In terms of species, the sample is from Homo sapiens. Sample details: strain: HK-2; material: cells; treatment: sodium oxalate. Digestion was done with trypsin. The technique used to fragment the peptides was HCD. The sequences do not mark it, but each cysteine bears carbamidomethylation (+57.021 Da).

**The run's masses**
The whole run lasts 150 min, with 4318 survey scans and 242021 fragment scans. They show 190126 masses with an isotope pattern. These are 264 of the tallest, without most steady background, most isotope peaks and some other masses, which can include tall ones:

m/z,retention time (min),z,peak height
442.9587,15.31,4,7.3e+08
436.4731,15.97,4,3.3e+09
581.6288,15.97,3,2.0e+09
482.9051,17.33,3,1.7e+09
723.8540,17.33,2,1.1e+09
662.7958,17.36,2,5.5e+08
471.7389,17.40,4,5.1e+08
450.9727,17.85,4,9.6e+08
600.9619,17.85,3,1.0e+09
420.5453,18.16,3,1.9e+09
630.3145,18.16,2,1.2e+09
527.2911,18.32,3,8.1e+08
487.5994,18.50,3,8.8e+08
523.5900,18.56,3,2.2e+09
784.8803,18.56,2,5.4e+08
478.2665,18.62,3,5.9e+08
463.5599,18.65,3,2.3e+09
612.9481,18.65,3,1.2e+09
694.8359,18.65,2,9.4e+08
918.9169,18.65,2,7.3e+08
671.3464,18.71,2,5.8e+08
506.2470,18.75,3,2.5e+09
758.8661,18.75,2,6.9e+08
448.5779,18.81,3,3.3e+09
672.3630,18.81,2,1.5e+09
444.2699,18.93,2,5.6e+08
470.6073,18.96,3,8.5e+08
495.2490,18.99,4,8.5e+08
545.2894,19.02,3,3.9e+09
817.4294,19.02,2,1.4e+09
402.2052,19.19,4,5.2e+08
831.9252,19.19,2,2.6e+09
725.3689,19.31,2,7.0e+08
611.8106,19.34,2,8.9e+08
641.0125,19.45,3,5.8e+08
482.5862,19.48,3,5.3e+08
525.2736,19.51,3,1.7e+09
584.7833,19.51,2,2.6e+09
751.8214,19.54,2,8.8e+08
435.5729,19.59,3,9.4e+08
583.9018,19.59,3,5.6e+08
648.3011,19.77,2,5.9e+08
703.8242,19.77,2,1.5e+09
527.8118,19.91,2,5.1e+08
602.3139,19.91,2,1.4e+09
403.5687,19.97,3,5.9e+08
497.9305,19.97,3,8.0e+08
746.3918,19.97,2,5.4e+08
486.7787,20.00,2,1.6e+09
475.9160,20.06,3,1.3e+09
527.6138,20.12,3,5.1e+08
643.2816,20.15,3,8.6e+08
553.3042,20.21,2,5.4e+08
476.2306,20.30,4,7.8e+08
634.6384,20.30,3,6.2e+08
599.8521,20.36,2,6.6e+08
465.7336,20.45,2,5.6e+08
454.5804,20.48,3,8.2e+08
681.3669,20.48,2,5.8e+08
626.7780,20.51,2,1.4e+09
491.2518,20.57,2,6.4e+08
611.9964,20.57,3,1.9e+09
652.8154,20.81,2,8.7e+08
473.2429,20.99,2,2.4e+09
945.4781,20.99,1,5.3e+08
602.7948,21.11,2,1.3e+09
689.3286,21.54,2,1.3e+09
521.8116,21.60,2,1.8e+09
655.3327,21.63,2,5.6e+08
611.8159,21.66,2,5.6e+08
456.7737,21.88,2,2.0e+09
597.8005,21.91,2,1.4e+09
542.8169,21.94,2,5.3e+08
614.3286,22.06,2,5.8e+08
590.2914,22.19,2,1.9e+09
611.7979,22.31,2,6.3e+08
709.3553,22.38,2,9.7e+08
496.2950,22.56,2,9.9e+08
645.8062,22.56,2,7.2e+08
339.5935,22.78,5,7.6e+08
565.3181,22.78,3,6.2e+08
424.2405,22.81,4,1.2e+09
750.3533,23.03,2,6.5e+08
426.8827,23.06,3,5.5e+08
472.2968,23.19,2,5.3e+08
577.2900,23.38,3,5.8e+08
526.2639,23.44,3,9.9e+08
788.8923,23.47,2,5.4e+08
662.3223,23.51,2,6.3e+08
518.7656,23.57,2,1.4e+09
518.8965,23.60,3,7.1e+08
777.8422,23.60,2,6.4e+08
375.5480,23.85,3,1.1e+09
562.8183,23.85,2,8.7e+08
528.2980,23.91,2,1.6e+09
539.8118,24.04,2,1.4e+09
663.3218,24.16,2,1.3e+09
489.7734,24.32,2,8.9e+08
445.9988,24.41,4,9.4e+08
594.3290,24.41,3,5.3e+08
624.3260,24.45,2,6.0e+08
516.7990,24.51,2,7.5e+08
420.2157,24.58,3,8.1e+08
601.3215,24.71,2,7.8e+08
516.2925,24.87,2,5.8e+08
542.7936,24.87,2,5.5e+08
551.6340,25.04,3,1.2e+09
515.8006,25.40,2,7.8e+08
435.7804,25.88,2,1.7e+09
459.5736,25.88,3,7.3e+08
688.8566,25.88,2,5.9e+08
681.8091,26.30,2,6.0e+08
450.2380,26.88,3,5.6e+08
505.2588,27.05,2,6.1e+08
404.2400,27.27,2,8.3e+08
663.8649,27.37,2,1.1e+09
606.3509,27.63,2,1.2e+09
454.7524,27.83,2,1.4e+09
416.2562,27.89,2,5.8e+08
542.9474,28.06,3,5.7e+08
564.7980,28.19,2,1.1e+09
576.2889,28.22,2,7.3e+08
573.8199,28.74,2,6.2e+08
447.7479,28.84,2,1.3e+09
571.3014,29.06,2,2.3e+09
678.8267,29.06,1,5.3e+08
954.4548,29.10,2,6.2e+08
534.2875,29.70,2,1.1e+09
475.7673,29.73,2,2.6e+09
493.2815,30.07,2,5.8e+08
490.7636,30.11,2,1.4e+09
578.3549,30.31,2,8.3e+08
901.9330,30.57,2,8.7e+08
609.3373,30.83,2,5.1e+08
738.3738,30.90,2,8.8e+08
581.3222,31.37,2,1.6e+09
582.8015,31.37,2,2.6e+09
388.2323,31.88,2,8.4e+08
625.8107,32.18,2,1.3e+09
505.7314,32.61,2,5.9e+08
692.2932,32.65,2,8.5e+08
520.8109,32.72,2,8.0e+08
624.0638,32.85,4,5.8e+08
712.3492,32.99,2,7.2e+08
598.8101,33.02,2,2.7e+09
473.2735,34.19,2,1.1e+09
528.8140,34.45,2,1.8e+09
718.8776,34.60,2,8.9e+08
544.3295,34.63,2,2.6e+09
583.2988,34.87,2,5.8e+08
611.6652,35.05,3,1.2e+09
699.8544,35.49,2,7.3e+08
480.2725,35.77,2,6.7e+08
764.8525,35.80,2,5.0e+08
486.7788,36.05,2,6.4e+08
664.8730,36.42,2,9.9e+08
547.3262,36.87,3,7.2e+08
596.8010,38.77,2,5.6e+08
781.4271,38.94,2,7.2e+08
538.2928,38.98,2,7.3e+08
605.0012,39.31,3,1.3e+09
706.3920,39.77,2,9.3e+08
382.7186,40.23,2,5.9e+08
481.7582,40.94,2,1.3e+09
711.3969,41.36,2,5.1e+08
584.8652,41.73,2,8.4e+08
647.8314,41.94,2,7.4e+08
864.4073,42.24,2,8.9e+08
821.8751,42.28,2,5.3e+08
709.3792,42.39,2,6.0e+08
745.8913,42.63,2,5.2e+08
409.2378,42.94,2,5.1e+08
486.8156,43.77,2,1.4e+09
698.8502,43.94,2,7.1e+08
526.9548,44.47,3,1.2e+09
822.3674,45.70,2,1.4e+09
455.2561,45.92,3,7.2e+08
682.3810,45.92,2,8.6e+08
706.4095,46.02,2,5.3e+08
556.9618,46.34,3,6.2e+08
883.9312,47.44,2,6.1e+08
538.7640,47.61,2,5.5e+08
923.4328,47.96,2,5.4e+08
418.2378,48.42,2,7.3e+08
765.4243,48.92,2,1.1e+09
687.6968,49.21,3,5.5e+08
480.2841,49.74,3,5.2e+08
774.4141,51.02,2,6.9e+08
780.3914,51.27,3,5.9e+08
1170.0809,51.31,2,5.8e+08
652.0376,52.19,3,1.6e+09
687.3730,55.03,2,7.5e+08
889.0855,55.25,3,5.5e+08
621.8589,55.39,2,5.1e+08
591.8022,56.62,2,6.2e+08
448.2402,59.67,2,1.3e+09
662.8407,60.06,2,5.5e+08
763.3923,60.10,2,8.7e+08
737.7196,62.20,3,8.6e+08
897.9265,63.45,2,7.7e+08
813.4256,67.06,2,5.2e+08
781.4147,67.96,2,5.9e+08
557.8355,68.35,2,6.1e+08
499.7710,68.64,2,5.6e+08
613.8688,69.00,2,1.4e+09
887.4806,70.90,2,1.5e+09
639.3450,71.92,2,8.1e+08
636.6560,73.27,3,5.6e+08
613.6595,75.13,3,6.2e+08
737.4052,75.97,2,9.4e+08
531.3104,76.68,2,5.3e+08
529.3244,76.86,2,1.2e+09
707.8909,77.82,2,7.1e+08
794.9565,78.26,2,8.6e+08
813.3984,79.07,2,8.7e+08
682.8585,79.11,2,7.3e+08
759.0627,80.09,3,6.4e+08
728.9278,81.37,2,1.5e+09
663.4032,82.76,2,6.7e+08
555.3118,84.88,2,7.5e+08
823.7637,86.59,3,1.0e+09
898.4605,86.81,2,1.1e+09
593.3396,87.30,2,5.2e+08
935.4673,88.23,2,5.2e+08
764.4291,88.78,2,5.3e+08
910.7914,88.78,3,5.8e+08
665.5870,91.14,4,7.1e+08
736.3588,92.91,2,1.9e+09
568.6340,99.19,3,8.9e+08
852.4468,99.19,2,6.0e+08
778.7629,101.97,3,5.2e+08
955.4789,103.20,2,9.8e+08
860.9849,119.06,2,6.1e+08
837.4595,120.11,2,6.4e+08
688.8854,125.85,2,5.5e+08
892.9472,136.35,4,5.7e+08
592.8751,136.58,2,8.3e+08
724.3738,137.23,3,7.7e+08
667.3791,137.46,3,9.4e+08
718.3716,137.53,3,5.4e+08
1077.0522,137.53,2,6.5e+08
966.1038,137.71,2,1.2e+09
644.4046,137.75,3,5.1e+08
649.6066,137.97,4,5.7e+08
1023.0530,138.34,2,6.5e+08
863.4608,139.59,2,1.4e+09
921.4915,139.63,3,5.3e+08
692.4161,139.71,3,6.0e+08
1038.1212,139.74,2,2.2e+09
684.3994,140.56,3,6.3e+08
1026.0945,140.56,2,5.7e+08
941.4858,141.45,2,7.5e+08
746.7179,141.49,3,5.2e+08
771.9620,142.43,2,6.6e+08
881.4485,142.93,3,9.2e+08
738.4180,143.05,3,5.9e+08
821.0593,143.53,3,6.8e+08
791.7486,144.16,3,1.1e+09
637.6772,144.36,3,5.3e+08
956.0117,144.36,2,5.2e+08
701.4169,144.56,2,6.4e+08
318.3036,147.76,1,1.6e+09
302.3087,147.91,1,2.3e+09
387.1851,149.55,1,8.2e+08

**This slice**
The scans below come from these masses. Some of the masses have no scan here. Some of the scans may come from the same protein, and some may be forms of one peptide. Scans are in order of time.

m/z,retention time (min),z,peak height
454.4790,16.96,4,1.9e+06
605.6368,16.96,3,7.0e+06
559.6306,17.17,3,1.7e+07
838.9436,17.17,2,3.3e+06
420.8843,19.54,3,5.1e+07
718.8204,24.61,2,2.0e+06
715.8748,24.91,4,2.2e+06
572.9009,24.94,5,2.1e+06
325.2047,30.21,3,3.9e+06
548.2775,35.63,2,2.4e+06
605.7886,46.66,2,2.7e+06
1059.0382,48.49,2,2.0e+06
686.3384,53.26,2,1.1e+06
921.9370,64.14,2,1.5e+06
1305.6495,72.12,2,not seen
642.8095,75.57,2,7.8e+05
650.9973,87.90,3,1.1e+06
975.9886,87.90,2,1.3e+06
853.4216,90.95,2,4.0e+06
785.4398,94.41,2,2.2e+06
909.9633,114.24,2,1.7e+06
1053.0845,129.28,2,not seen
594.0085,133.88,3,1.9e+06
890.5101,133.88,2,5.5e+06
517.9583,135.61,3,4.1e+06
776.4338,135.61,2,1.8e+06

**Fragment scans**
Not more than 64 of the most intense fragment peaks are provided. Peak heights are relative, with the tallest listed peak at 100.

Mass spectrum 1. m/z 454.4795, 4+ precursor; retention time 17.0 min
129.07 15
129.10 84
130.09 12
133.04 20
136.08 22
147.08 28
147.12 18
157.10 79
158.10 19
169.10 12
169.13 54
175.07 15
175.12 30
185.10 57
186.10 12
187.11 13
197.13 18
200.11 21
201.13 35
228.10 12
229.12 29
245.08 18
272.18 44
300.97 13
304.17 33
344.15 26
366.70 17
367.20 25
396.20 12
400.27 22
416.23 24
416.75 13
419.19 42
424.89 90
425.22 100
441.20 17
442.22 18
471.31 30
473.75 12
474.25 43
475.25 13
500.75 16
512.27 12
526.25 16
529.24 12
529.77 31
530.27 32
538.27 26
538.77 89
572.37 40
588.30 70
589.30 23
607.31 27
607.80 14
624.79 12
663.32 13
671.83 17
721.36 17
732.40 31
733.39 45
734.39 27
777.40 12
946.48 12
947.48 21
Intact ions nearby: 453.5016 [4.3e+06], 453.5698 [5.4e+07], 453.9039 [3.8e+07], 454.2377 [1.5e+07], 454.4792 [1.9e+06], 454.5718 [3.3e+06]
Marked peaks: y1 = 147.12; y4 = 526.25; y5 = 663.32; y8²⁺ = 500.75; y9³⁺ = 367.20; y11²⁺ = 607.31; y12²⁺ = 671.83; y13²⁺ = 721.36; b2 = 175.07; y1-H2O = 129.10; y1-NH3 = 130.09; b3-H2O = 228.10; a2 = 147.08; imm(Y) = 136.08
Best candidate: SSAQVEGGVHSLHSYEK
How sure: high, 90%

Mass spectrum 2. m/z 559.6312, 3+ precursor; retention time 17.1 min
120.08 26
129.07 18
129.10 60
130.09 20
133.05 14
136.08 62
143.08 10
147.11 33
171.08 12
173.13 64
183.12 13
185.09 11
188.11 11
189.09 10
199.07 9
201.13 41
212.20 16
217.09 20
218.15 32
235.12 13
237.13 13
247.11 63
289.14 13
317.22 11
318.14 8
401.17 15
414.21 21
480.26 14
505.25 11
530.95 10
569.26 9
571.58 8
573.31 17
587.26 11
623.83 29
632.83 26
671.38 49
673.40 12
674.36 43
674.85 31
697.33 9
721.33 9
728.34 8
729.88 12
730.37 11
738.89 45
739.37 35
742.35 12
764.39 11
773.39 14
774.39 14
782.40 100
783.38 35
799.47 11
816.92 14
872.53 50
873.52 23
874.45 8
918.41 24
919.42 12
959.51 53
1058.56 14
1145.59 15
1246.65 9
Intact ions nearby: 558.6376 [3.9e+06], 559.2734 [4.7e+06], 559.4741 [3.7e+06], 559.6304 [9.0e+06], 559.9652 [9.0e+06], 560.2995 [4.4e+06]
Marked peaks: y1 = 147.11; y2 = 218.15; y3 = 317.22; y6 = 671.38; y7 = 799.47; y8 = 959.51; y8²⁺ = 480.26; y9 = 1058.56; y10 = 1145.59; y10²⁺ = 573.31; y11 = 1246.65; y11²⁺ = 623.83; y12²⁺ = 674.36; y14²⁺ = 782.40; b2 = 201.13; b13²⁺ = 730.37; y1-H2O = 129.10; y1-NH3 = 130.09; y13-H2O²⁺ = 729.88; y14-H2O²⁺ = 773.39; b2-H2O = 183.12; a2 = 173.13; int TS-H2O = 171.08; int TS = 189.09; imm(C(cam)) = 133.05
Best candidate: ISETTSVCKPEQVAK
How sure: very high, 99%

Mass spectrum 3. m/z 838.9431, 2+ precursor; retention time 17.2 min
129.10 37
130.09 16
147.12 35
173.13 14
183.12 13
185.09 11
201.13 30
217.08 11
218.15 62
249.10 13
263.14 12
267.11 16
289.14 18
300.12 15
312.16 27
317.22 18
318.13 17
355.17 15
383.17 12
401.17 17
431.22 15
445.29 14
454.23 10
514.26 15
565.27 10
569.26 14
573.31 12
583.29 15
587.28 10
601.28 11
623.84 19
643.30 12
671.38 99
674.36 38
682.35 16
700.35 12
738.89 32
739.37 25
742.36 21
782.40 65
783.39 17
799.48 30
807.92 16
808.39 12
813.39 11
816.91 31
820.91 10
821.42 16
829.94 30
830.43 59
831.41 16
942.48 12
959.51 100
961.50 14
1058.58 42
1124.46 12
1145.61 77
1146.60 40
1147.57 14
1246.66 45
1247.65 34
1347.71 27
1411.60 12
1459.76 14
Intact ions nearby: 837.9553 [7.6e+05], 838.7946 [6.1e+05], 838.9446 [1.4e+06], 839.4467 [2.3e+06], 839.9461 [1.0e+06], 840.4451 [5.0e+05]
Same neutral mass as scan 2, in a different charge state and at about the same time. Recurring here: that scan's y8, y9, y10, y10²⁺, y11, y11²⁺, y12²⁺ and y14²⁺.
Marked peaks: y1 = 147.12; y2 = 218.15; y3 = 317.22; y4 = 445.29; y6 = 671.38; y7 = 799.48; y8 = 959.51; y9 = 1058.58; y10 = 1145.61; y10²⁺ = 573.31; y11 = 1246.66; y11²⁺ = 623.84; y12 = 1347.71; y12²⁺ = 674.36; y13²⁺ = 738.89; y14²⁺ = 782.40; b2 = 201.13; b4 = 431.22; y1-H2O = 129.10; y1-NH3 = 130.09; y8-NH3 = 942.48; b2-H2O = 183.12; b3-H2O = 312.16; b5-H2O = 514.26; b6-H2O = 601.28; b7-H2O = 700.35; a2 = 173.13; prec-H2O²⁺ = 829.94; prec-NH3²⁺ = 830.43; int SE = 217.08; int CK = 289.14; int SET-H2O = 300.12; int SET = 318.13; int PEQ = 355.17
Best candidate: ISETTSVCKPEQVAK
How sure: very high, 99%

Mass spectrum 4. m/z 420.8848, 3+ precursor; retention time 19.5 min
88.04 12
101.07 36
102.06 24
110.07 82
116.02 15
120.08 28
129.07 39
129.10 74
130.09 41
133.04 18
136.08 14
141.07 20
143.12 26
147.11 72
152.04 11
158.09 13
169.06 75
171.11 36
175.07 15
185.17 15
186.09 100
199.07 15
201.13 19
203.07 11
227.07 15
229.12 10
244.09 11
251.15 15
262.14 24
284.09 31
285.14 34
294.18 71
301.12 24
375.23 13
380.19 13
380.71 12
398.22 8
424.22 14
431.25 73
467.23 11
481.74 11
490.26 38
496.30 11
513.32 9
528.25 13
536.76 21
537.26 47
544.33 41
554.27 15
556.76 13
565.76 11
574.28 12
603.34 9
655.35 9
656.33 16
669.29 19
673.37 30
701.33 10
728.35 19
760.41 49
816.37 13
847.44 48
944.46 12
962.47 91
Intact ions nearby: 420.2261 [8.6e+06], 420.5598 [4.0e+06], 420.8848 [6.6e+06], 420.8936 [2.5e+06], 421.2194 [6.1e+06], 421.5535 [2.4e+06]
Marked peaks: y1 = 147.11; y2 = 294.18; y3 = 431.25; y4 = 544.33; y5 = 673.37; y6 = 760.41; y6²⁺ = 380.71; y7 = 847.44; y7²⁺ = 424.22; y8 = 962.47; y8²⁺ = 481.74; y10²⁺ = 574.28; b2 = 171.11; y1-H2O = 129.10; y1-NH3 = 130.09; y8-H2O = 944.46; y9-H2O²⁺ = 536.76; y9-NH3²⁺ = 537.26; y10-NH3²⁺ = 565.76; a2 = 143.12; int GQ-CO = 158.09; int SS = 175.07; int GQ = 186.09; int DS = 203.07; int IH = 251.15; int HF = 285.14; int GQD = 301.12; int EIH = 380.19; int IHF = 398.22; int SEIH = 467.23; imm(D) = 88.04; imm(Q) = 101.07; imm(E) = 102.06; imm(H) = 110.07; imm(F) = 120.08
Best candidate: IGQDSSEIHFK
How sure: very high, 99%

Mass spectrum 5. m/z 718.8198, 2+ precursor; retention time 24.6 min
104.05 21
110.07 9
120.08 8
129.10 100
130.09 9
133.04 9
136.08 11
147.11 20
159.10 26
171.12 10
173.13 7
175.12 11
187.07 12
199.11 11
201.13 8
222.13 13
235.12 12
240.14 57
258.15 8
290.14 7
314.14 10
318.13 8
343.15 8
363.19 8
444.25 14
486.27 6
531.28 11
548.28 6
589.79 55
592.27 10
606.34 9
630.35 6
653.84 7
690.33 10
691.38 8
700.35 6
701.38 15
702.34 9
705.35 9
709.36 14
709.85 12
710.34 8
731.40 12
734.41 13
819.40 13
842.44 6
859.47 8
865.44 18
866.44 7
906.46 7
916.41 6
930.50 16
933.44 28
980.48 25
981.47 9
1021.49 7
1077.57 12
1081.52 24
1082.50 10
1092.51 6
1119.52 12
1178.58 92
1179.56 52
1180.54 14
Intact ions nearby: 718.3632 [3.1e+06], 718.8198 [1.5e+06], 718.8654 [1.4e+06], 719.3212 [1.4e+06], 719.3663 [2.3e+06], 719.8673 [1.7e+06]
Marked peaks: y1 = 147.11; y3 = 363.19; y5 = 592.27; y6 = 705.35; y7 = 819.40; y8 = 933.44; y9 = 1119.52; b2 = 187.07; y1-H2O = 129.10; y1-NH3 = 130.09; y8-NH3 = 916.41; imm(M) = 104.05; imm(W) = 159.10
Best candidate: GEMWNNLNDSEK
How sure: high, 90%

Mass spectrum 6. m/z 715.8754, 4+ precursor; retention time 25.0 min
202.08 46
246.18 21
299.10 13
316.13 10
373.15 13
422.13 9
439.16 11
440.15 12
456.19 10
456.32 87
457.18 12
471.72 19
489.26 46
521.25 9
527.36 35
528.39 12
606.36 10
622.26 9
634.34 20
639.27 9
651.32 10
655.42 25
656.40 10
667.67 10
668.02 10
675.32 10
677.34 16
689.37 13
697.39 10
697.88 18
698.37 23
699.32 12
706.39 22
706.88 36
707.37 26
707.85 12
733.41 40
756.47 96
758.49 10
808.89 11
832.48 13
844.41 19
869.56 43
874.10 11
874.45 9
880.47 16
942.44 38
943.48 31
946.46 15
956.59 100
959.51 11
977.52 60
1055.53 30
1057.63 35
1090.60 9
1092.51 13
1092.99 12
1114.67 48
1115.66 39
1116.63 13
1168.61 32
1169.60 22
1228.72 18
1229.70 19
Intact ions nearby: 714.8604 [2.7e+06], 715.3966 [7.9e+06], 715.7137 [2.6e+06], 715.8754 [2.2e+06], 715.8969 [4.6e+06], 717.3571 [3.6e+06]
Marked peaks: y4 = 521.25; y5 = 634.34; y6 = 733.41; y7 = 832.48; y11²⁺ = 651.32; y14²⁺ = 808.89; y15²⁺ = 844.41; y19²⁺ = 1092.51; b17²⁺ = 946.46; b19-H2O²⁺ = 1055.53
Best candidate: LQGLHKPVYHALSDCGDHVVIMNTR
How sure: high, 90%

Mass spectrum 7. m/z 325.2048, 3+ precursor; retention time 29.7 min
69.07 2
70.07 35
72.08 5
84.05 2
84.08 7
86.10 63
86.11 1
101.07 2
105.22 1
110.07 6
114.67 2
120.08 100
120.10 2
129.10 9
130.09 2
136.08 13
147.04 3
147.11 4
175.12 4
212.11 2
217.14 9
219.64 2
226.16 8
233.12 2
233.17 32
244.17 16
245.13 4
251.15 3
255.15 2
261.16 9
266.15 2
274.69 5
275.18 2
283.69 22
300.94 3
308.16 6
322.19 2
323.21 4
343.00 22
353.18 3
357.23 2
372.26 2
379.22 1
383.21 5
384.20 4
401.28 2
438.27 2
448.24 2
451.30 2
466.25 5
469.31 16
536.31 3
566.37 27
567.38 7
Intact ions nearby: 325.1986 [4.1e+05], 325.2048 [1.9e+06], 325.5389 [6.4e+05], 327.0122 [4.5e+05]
Marked peaks: y1 = 147.11; y2 = 244.17; y3 = 372.26; y4 = 469.31; y5 = 566.37; y5²⁺ = 283.69; y6²⁺ = 357.23; b2 = 261.16; y1-H2O = 129.10; y1-NH3 = 130.09; y4-H2O = 451.30; a2 = 233.17; int FP-CO = 217.14; int FP = 245.13; int PPK = 323.21; imm(P) = 70.07; imm(K-NH3) = 84.08; imm(L/I) = 86.10; imm(F) = 120.08
Best candidate: FLFPPKPK
How sure: low, 50%
Next best: FIFPPKPK (low, 50%)

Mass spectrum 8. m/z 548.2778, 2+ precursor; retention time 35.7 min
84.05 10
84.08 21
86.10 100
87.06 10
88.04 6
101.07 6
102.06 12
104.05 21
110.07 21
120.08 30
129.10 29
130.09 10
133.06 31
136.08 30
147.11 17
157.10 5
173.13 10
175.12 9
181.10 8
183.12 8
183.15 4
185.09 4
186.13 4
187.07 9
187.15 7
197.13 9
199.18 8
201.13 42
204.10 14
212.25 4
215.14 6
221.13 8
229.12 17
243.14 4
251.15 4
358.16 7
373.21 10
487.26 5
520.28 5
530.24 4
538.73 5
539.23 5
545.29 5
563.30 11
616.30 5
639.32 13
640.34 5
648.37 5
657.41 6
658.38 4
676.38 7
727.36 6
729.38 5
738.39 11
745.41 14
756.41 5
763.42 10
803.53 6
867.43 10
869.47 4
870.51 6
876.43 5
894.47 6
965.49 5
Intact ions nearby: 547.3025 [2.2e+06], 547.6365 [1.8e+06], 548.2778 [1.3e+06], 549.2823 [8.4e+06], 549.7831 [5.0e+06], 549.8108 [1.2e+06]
Marked peaks: y1 = 175.12; y5 = 639.32; y6 = 738.39; y7 = 867.43; b2 = 229.12; b3 = 358.16; a1 = 88.04; a2 = 201.13; imm(E-H2O) = 84.05; imm(L/I) = 86.10; imm(E) = 102.06; imm(F) = 120.08
Best candidate: DLEVSTFER
How sure: low, 50%
Next best: something unlisted (low, 50%)

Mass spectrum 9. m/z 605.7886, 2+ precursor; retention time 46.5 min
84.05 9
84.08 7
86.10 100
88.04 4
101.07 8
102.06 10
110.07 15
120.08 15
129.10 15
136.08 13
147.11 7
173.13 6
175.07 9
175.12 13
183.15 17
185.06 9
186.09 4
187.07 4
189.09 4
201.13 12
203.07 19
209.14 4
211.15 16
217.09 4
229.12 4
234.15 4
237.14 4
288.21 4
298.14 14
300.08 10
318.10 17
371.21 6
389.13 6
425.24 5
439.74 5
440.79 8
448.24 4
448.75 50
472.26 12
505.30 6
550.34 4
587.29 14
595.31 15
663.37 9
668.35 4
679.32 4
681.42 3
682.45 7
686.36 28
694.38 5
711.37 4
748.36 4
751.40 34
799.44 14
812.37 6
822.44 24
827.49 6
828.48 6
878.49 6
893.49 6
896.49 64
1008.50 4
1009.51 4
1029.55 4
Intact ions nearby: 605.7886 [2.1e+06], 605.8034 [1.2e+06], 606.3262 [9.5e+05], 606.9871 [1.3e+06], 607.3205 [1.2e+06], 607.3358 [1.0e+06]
Marked peaks: y1 = 175.12; y2 = 288.21; y3 = 448.24; y4 = 595.31; y5 = 694.38; y6 = 751.40; y7 = 822.44; y8 = 893.49; y9 = 1008.50; b2 = 203.07; b3 = 318.10; b4 = 389.13; b2-H2O = 185.06; b3-H2O = 300.08; a1 = 88.04; a2 = 175.07; imm(L/I) = 86.10; imm(F) = 120.08; y9 isotope = 1009.51
Best candidate: DSDAAGVFCIR
How sure: very high, 99%

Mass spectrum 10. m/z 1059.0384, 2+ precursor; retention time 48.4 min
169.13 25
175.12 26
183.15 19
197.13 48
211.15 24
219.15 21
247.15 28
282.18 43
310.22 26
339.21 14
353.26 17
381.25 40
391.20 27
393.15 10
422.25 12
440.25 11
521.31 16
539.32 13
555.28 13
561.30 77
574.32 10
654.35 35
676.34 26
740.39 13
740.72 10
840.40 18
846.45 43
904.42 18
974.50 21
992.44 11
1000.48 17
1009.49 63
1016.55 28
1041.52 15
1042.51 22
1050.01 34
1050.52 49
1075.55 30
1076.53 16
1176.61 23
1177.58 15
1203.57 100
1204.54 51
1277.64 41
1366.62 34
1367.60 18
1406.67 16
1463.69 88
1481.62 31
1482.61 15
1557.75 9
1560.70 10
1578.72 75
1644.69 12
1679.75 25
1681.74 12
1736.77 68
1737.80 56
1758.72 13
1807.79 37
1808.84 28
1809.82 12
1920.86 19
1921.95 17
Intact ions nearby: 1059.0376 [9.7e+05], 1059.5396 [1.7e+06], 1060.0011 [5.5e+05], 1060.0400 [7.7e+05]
Marked peaks: y1 = 175.12; y3 = 391.20; y5 = 561.30; y6 = 676.34; y8 = 846.45; y9 = 974.50; y10 = 1075.55; y11 = 1176.61; y12 = 1277.64; y13 = 1406.67; y14 = 1463.69; y15 = 1578.72; y16 = 1679.75; y17 = 1736.77; y18²⁺ = 904.42; y20²⁺ = 1009.49; b2 = 197.13; b3 = 310.22; b4 = 381.25; b6 = 539.32; b7 = 654.35; b9 = 840.40; b11 = 1042.51; y15-H2O = 1560.70; y20-H2O²⁺ = 1000.48; b6-H2O = 521.31; a2 = 169.13; prec-H2O²⁺ = 1050.01; prec-NH3²⁺ = 1050.52; int PL-CO = 183.15; int PL = 211.15; int PLA = 282.18; int PLAG = 339.21; int PLAGT = 440.25; int PLAGTD = 555.28
Best candidate: VPLAGTDGETTTQGLDGLSER
How sure: very high, 99%

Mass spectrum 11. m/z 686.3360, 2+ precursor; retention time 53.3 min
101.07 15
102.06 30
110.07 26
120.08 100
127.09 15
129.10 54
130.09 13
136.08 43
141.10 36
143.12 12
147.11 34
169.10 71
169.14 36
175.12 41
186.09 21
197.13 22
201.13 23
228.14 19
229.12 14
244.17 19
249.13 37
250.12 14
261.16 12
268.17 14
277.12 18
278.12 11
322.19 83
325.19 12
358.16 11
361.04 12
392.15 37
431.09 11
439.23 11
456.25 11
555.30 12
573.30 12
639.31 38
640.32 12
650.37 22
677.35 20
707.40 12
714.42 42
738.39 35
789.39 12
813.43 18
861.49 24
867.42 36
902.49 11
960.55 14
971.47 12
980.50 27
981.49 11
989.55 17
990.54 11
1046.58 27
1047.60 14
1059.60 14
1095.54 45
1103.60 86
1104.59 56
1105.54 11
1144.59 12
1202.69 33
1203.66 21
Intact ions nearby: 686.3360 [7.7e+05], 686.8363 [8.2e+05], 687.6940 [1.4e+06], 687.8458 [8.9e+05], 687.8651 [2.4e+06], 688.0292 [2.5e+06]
Marked peaks: y1 = 175.12; y5 = 639.31; y7 = 867.42; y8 = 980.50; y9 = 1095.54; b2 = 277.12; b3 = 392.15; a2 = 249.13; int EDL = 358.16; imm(E) = 102.06; imm(F) = 120.08
Best candidate: FEDLEVSTFER
How sure: very high, 99%

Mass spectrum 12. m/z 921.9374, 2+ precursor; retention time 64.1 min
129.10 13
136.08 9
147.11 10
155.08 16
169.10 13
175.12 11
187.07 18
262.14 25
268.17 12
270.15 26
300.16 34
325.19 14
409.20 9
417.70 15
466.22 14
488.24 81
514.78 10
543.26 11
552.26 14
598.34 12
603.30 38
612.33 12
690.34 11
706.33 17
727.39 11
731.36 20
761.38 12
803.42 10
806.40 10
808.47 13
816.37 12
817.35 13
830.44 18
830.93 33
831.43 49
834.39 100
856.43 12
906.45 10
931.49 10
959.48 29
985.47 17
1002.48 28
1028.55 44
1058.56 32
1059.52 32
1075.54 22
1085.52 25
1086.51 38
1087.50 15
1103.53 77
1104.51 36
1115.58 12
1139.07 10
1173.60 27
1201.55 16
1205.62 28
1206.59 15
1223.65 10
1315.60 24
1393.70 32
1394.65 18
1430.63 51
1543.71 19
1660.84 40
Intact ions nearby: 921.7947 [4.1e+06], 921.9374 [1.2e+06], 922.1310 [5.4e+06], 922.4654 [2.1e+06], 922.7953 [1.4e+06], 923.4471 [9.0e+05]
Marked peaks: y1 = 175.12; y4 = 598.34; y5 = 727.39; y6 = 856.43; y7 = 985.47; y8 = 1086.51; y9 = 1201.55; y10 = 1315.60; y11 = 1430.63; y12 = 1543.71; b2 = 187.07; b3 = 300.16; imm(Y) = 136.08
Best candidate: GEIIDNDTEEEFYLR
How sure: very high, 99%

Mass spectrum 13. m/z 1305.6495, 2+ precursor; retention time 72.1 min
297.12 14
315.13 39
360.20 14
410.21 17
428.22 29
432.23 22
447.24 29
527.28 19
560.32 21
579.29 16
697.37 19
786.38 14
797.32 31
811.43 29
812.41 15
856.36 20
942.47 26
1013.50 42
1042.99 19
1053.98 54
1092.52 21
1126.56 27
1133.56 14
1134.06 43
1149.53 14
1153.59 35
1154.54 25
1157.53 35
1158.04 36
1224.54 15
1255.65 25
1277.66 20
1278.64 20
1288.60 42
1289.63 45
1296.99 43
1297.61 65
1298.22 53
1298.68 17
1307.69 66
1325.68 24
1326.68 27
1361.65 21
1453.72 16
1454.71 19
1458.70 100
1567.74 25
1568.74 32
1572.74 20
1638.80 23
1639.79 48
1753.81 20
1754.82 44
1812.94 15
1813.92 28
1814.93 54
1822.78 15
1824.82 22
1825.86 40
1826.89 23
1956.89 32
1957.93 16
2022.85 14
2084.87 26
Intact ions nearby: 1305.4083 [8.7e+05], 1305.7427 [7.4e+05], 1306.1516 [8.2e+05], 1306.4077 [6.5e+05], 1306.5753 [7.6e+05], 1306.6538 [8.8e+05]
Marked peaks: y3 = 360.20; y5 = 560.32; y6 = 697.37; y7 = 811.43; y8 = 942.47; y9 = 1013.50; y10 = 1126.56; y12 = 1325.68; y13 = 1453.72; y14 = 1567.74; y15 = 1638.80; y16 = 1753.81; b3 = 315.13; b4 = 428.22; b5 = 527.28; b7 = 786.38; b11 = 1157.53; b22²⁺ = 1154.54; y12-H2O = 1307.69; b3-H2O = 297.12; b4-H2O = 410.21; y12 isotope = 1326.68; y13 isotope = 1454.71; y14 isotope = 1568.74
Best candidate: ENALVQMADANQAQLAMNHLSGQR
How sure: very high, 99%

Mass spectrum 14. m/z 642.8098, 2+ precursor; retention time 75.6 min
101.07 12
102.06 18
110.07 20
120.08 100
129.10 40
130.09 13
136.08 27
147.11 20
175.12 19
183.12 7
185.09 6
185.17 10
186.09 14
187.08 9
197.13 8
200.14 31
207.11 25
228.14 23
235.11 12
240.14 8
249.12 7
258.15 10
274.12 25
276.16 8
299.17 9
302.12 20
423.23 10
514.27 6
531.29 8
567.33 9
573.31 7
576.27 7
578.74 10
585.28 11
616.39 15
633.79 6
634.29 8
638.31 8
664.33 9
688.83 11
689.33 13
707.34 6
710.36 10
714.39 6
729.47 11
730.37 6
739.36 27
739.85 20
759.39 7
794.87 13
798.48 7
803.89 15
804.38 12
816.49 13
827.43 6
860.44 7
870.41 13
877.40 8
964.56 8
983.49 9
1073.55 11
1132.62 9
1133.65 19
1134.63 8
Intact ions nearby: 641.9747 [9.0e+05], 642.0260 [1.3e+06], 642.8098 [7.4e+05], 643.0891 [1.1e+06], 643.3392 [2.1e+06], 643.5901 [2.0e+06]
Marked peaks: y1 = 147.11; y5 = 707.34; y6 = 870.41; y7 = 983.49; y8²⁺ = 585.28; b2 = 302.12; y1-H2O = 129.10; y1-NH3 = 130.09; a2 = 274.12; prec-NH3²⁺ = 634.29; imm(Y) = 136.08
Best candidate: DWLYYYAYK
How sure: high, 90%

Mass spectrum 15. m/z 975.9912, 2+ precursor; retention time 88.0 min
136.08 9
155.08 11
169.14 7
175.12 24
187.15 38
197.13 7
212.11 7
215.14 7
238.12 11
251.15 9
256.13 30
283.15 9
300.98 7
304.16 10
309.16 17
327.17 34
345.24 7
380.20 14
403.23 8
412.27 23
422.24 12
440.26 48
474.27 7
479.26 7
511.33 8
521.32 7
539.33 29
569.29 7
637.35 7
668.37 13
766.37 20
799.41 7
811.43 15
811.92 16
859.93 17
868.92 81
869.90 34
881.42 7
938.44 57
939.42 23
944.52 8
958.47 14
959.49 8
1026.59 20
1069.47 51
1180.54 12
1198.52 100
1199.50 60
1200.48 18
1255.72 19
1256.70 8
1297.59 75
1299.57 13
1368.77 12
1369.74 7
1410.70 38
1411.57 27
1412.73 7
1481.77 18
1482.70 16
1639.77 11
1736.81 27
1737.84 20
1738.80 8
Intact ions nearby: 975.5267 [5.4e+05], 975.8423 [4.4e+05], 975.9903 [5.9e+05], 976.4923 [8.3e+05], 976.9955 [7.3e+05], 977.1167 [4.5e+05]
Marked peaks: y1 = 175.12; y2 = 304.16; y3 = 403.23; y4 = 474.27; y5 = 637.35; y6 = 766.37; y7 = 881.42; y8 = 938.44; y9 = 1069.47; y10 = 1198.52; y11 = 1297.59; y12 = 1410.70; y15 = 1639.77; y16 = 1736.81; y16²⁺ = 868.92; b2 = 215.14; y16-H2O²⁺ = 859.93; b2-H2O = 197.13; a2 = 187.15; int PG = 155.08; int PGT-H2O = 238.12; int PGT = 256.13; int PGTA = 327.17; int PGTAL = 440.26; int PGTALV = 539.33; imm(Y) = 136.08
Best candidate: TIPGTALVEMGDEYAVER
How sure: high, 90%
Next best: TIPGATLVEMGDEYAVER (very low, 10%)

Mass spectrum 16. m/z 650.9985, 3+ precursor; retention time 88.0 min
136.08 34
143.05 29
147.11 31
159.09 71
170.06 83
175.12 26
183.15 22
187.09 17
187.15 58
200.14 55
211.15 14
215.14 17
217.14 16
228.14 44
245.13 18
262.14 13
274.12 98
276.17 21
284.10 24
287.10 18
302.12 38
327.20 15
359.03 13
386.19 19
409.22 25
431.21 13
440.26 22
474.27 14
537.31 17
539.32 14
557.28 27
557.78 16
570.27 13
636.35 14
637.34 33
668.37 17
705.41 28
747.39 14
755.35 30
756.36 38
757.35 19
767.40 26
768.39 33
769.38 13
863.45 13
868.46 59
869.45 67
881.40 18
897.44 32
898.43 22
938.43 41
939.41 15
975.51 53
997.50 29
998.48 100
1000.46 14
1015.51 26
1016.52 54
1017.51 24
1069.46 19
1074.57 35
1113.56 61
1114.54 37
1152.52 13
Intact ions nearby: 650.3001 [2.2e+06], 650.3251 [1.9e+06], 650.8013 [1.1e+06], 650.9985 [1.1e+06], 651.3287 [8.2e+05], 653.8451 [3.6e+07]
The same neutral mass as scan 15, in a different charge state and at about the same time. Recurring here: that scan's b2, y1, y4, y5, y7, y8 and y9.
Marked peaks: y1 = 175.12; y4 = 474.27; y5 = 637.34; y7 = 881.40; y8 = 938.43; y9 = 1069.46; b2 = 215.14; a2 = 187.15; imm(Y) = 136.08
Best candidate: TIPGTALVEMGDEYAVER
How sure: high, 90%

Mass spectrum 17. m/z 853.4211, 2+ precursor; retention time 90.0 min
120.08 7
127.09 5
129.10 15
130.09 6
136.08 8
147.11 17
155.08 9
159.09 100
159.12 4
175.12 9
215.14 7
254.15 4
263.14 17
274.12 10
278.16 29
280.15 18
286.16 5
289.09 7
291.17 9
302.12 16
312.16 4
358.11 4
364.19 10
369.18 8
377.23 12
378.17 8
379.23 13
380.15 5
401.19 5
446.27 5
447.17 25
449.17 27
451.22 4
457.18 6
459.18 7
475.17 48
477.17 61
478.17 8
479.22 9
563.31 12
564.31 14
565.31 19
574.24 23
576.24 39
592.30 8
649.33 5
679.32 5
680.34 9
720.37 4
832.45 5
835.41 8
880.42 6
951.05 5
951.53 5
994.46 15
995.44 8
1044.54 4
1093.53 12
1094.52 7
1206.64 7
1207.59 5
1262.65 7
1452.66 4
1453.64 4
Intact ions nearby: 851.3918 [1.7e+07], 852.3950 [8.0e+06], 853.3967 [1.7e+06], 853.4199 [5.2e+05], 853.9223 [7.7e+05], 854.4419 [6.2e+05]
Marked peaks: y1 = 147.11; y3 = 291.17; y6 = 592.30; y7 = 649.33; y8 = 720.37; y9 = 880.42; y10 = 994.46; y11 = 1093.53; y14 = 1452.66; b2 = 155.08; b3 = 254.15; b4 = 369.18; y1-H2O = 129.10; y1-NH3 = 130.09; a2 = 127.09
Best candidate: GPVDMLVNCAGMAVSGK
How sure: high, 90%

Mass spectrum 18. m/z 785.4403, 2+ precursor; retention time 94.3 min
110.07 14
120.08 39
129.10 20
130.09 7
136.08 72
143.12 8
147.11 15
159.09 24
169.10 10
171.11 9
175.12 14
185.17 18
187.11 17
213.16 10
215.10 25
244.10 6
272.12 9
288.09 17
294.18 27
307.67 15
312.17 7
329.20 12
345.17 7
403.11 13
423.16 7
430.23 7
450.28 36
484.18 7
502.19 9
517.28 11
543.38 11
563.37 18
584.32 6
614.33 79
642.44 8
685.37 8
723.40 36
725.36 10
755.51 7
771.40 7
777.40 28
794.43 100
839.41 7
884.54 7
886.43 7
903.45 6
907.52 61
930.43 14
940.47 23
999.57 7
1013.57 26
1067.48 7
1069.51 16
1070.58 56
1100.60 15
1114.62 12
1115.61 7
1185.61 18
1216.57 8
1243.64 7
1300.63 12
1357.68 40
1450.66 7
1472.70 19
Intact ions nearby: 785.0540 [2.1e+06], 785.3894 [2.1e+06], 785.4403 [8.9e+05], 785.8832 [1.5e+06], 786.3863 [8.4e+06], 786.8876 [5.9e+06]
Marked peaks: y1 = 175.12; y6 = 642.44; y7 = 755.51; y9 = 999.57; y10 = 1114.62; y11 = 1243.64; y12 = 1357.68; b2 = 213.16; a2 = 185.17
Best candidate: IVNEDDELVAIIAR
How sure: moderate, 70%
Next best: something unlisted (very low, 30%)

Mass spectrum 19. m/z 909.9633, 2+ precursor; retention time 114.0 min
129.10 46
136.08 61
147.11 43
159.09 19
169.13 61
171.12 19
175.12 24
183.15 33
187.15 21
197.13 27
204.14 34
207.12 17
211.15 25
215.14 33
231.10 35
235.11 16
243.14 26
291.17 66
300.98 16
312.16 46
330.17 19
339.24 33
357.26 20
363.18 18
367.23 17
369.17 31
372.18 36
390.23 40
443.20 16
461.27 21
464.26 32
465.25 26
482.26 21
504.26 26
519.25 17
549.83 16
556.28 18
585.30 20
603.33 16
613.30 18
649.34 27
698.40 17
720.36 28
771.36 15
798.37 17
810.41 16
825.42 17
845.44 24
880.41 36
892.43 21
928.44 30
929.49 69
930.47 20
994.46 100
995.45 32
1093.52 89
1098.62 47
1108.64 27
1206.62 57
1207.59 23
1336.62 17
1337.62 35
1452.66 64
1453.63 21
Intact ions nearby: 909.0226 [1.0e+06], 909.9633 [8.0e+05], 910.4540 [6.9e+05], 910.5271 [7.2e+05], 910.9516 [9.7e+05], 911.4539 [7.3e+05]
Compared with scan 17, the neutral mass is about 113.08 Da heavier. The peaks in common include scan 17's y1, y3, y7, y8, y9, y10, y11 and y14. Shifted by that mass: that scan's b3 to 367.23 (b4 here), b4 to 482.26 (b5 here).
Marked peaks: y1 = 147.11; y2 = 204.14; y3 = 291.17; y5 = 461.27; y7 = 649.34; y8 = 720.36; y9 = 880.41; y10 = 994.46; y11 = 1093.52; y12 = 1206.62; y13 = 1337.62; y14 = 1452.66; b2 = 171.12; b4 = 367.23; b5 = 482.26; b6 = 613.30; y1-H2O = 129.10; b5-H2O = 464.26; a4 = 339.24; int PVDM = 443.20; int PVDML = 556.28
Best candidate: LGPVDMLVNCAGMAVSGK
How sure: very high, 99%

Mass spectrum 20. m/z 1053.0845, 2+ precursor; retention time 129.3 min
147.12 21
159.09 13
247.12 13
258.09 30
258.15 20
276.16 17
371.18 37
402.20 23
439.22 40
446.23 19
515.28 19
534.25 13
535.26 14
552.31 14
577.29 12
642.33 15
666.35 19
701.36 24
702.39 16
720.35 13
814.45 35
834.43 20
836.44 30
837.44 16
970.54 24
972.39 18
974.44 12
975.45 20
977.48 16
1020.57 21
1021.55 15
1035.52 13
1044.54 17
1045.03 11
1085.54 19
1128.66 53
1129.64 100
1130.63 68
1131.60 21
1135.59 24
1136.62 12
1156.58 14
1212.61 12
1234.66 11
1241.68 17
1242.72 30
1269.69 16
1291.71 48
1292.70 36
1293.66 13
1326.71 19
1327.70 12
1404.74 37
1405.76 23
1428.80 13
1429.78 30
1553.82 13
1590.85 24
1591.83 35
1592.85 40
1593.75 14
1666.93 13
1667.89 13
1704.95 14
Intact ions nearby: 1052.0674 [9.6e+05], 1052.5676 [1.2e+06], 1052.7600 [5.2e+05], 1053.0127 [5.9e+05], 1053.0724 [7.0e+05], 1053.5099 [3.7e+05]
Marked peaks: y1 = 147.12; y2 = 276.16; y3 = 439.22; y4 = 552.31; y5 = 666.35; y7 = 836.44; y9 = 1020.57; y10 = 1135.59; y11 = 1234.66; y12 = 1291.71; y14 = 1590.85; b4 = 402.20; b5 = 515.28; b6 = 701.36; b7 = 814.45; b9 = 970.54; b11 = 1156.58; b12 = 1269.69; b13 = 1326.71; b15 = 1553.82; b16 = 1666.93; y2-H2O = 258.15; prec-NH3²⁺ = 1044.54
Best candidate: KGTDLWLGVDALGLNIYEK
How sure: very high, 99%

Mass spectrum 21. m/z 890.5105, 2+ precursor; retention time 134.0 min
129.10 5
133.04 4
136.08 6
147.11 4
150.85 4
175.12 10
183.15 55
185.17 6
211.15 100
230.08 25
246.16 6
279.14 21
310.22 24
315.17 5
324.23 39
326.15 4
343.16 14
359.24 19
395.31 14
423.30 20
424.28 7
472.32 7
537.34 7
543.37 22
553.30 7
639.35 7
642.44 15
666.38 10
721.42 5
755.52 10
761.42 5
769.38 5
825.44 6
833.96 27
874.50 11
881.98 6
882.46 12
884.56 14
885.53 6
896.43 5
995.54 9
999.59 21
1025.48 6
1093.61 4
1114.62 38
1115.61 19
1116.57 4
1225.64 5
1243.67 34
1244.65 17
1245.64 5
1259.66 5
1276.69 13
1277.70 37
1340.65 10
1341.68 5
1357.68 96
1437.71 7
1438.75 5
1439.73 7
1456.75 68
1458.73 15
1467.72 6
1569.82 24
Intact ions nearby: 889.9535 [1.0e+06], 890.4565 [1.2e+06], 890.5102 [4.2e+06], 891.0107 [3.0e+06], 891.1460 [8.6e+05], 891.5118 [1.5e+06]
Marked peaks: y1 = 175.12; y2 = 246.16; y3 = 359.24; y4 = 472.32; y5 = 543.37; y6 = 642.44; y7 = 755.52; y8 = 884.56; y9 = 999.59; y10 = 1114.62; y11 = 1243.67; y12 = 1357.68; y13 = 1456.75; y14 = 1569.82; y15²⁺ = 833.96; b2 = 211.15; b3 = 324.23; b4 = 423.30; b5 = 537.34; b6 = 666.38; b8 = 896.43; b9 = 1025.48; y11-H2O = 1225.64; y12-NH3 = 1340.65; y13-H2O = 1438.75; y13-NH3 = 1439.73; y15-NH3²⁺ = 825.44; a2 = 183.15; a4 = 395.31; prec-NH3²⁺ = 881.98; int PIV = 310.22; int VNE = 343.16
Best candidate: LPIVNEDDELVAIIAR
How sure: very high, 99%

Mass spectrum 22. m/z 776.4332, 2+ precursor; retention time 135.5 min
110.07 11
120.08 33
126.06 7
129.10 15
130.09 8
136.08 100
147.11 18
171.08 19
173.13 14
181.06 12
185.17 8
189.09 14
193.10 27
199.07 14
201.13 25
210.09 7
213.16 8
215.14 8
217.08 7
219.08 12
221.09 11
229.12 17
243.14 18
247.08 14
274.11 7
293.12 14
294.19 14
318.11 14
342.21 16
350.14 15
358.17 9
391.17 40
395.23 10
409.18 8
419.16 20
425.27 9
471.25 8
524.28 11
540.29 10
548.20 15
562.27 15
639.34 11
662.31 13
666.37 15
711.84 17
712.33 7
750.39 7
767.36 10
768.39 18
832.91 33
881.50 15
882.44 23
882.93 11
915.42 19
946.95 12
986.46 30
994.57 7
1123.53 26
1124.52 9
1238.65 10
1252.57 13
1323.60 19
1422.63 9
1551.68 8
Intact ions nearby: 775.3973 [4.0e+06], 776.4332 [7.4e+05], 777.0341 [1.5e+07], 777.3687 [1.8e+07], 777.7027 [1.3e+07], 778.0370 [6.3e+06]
Marked peaks: y3 = 425.27; y4 = 540.29; y6 = 768.39; y7 = 881.50; y8 = 994.57; y10 = 1238.65; b2 = 201.13; y6-H2O = 750.39; a2 = 173.13; imm(H) = 110.07
Best candidate: SLLDELLEVDHIR
How sure: high, 90%

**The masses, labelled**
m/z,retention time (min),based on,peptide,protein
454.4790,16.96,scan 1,SSAQVEGGVHSLHSYEK,IMPDH2
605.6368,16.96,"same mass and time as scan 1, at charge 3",SSAQVEGGVHSLHSYEK,IMPDH2
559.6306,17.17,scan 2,ISETTSVCKPEQVAK,KDSR
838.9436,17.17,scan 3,ISETTSVCKPEQVAK,KDSR
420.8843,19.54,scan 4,IGQDSSEIHFK,SUMO1 (or a close relative)
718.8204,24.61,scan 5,GEMWNNLNDSEK,HMGB3
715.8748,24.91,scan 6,LQGLHKPVYHALSDCGDHVVIMNTR,MRPL13
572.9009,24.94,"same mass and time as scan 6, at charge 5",LQGLHKPVYHALSDCGDHVVIMNTR,MRPL13
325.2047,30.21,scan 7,FLFPPKPK (I or L uncertain),Immunoglobulin gamma-1 heavy chain (P0DOX5) (or a close relative)
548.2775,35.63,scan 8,DLEVSTFER (only a guess),"KDSR, if the peptide is right"
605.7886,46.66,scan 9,DSDAAGVFCIR,POLR1F
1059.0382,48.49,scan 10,VPLAGTDGETTTQGLDGLSER,ALDOC
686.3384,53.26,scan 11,FEDLEVSTFER,KDSR
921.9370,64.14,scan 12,GEIIDNDTEEEFYLR,CTNNBL1
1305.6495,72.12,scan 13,ENALVQMADANQAQLAMNHLSGQR,PTBP3
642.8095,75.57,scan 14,DWLYYYAYK,SOAT1
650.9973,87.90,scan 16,TIPGTALVEMGDEYAVER,HNRNPLL
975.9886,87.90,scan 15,TIPGTALVEMGDEYAVER,HNRNPLL
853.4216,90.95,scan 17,GPVDMLVNCAGMAVSGK,KDSR
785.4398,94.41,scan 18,IVNEDDELVAIIAR (uncertain),"IMPDH2, if the peptide is right"
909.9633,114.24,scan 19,LGPVDMLVNCAGMAVSGK,KDSR
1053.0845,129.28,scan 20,KGTDLWLGVDALGLNIYEK,EZR
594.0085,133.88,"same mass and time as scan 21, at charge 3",LPIVNEDDELVAIIAR,IMPDH2
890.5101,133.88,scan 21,LPIVNEDDELVAIIAR,IMPDH2
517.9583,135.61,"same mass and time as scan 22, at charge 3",SLLDELLEVDHIR,SOAT1
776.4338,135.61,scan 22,SLLDELLEVDHIR,SOAT1

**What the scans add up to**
- Scans 1 and 21: 2 peptides of Inosine-5'-monophosphate dehydrogenase 2 (IMPDH2, P12268). These scans cover residues 209-224 and 495-511 of its 514 residues. Scan 18 may belong here too.
- Scans 2, 3, 11, 17 and 19: 4 peptides of 3-ketodihydrosphingosine reductase (KDSR, Q06136). These scans cover residues 112-140 and 238-252 of its 332 residues. Scan 8 may belong here too.
- Scans 14 and 22: 2 peptides of Sterol O-acyltransferase 1 (SOAT1, P35610). These scans cover residues 127-139 and 426-434 of its 550 residues.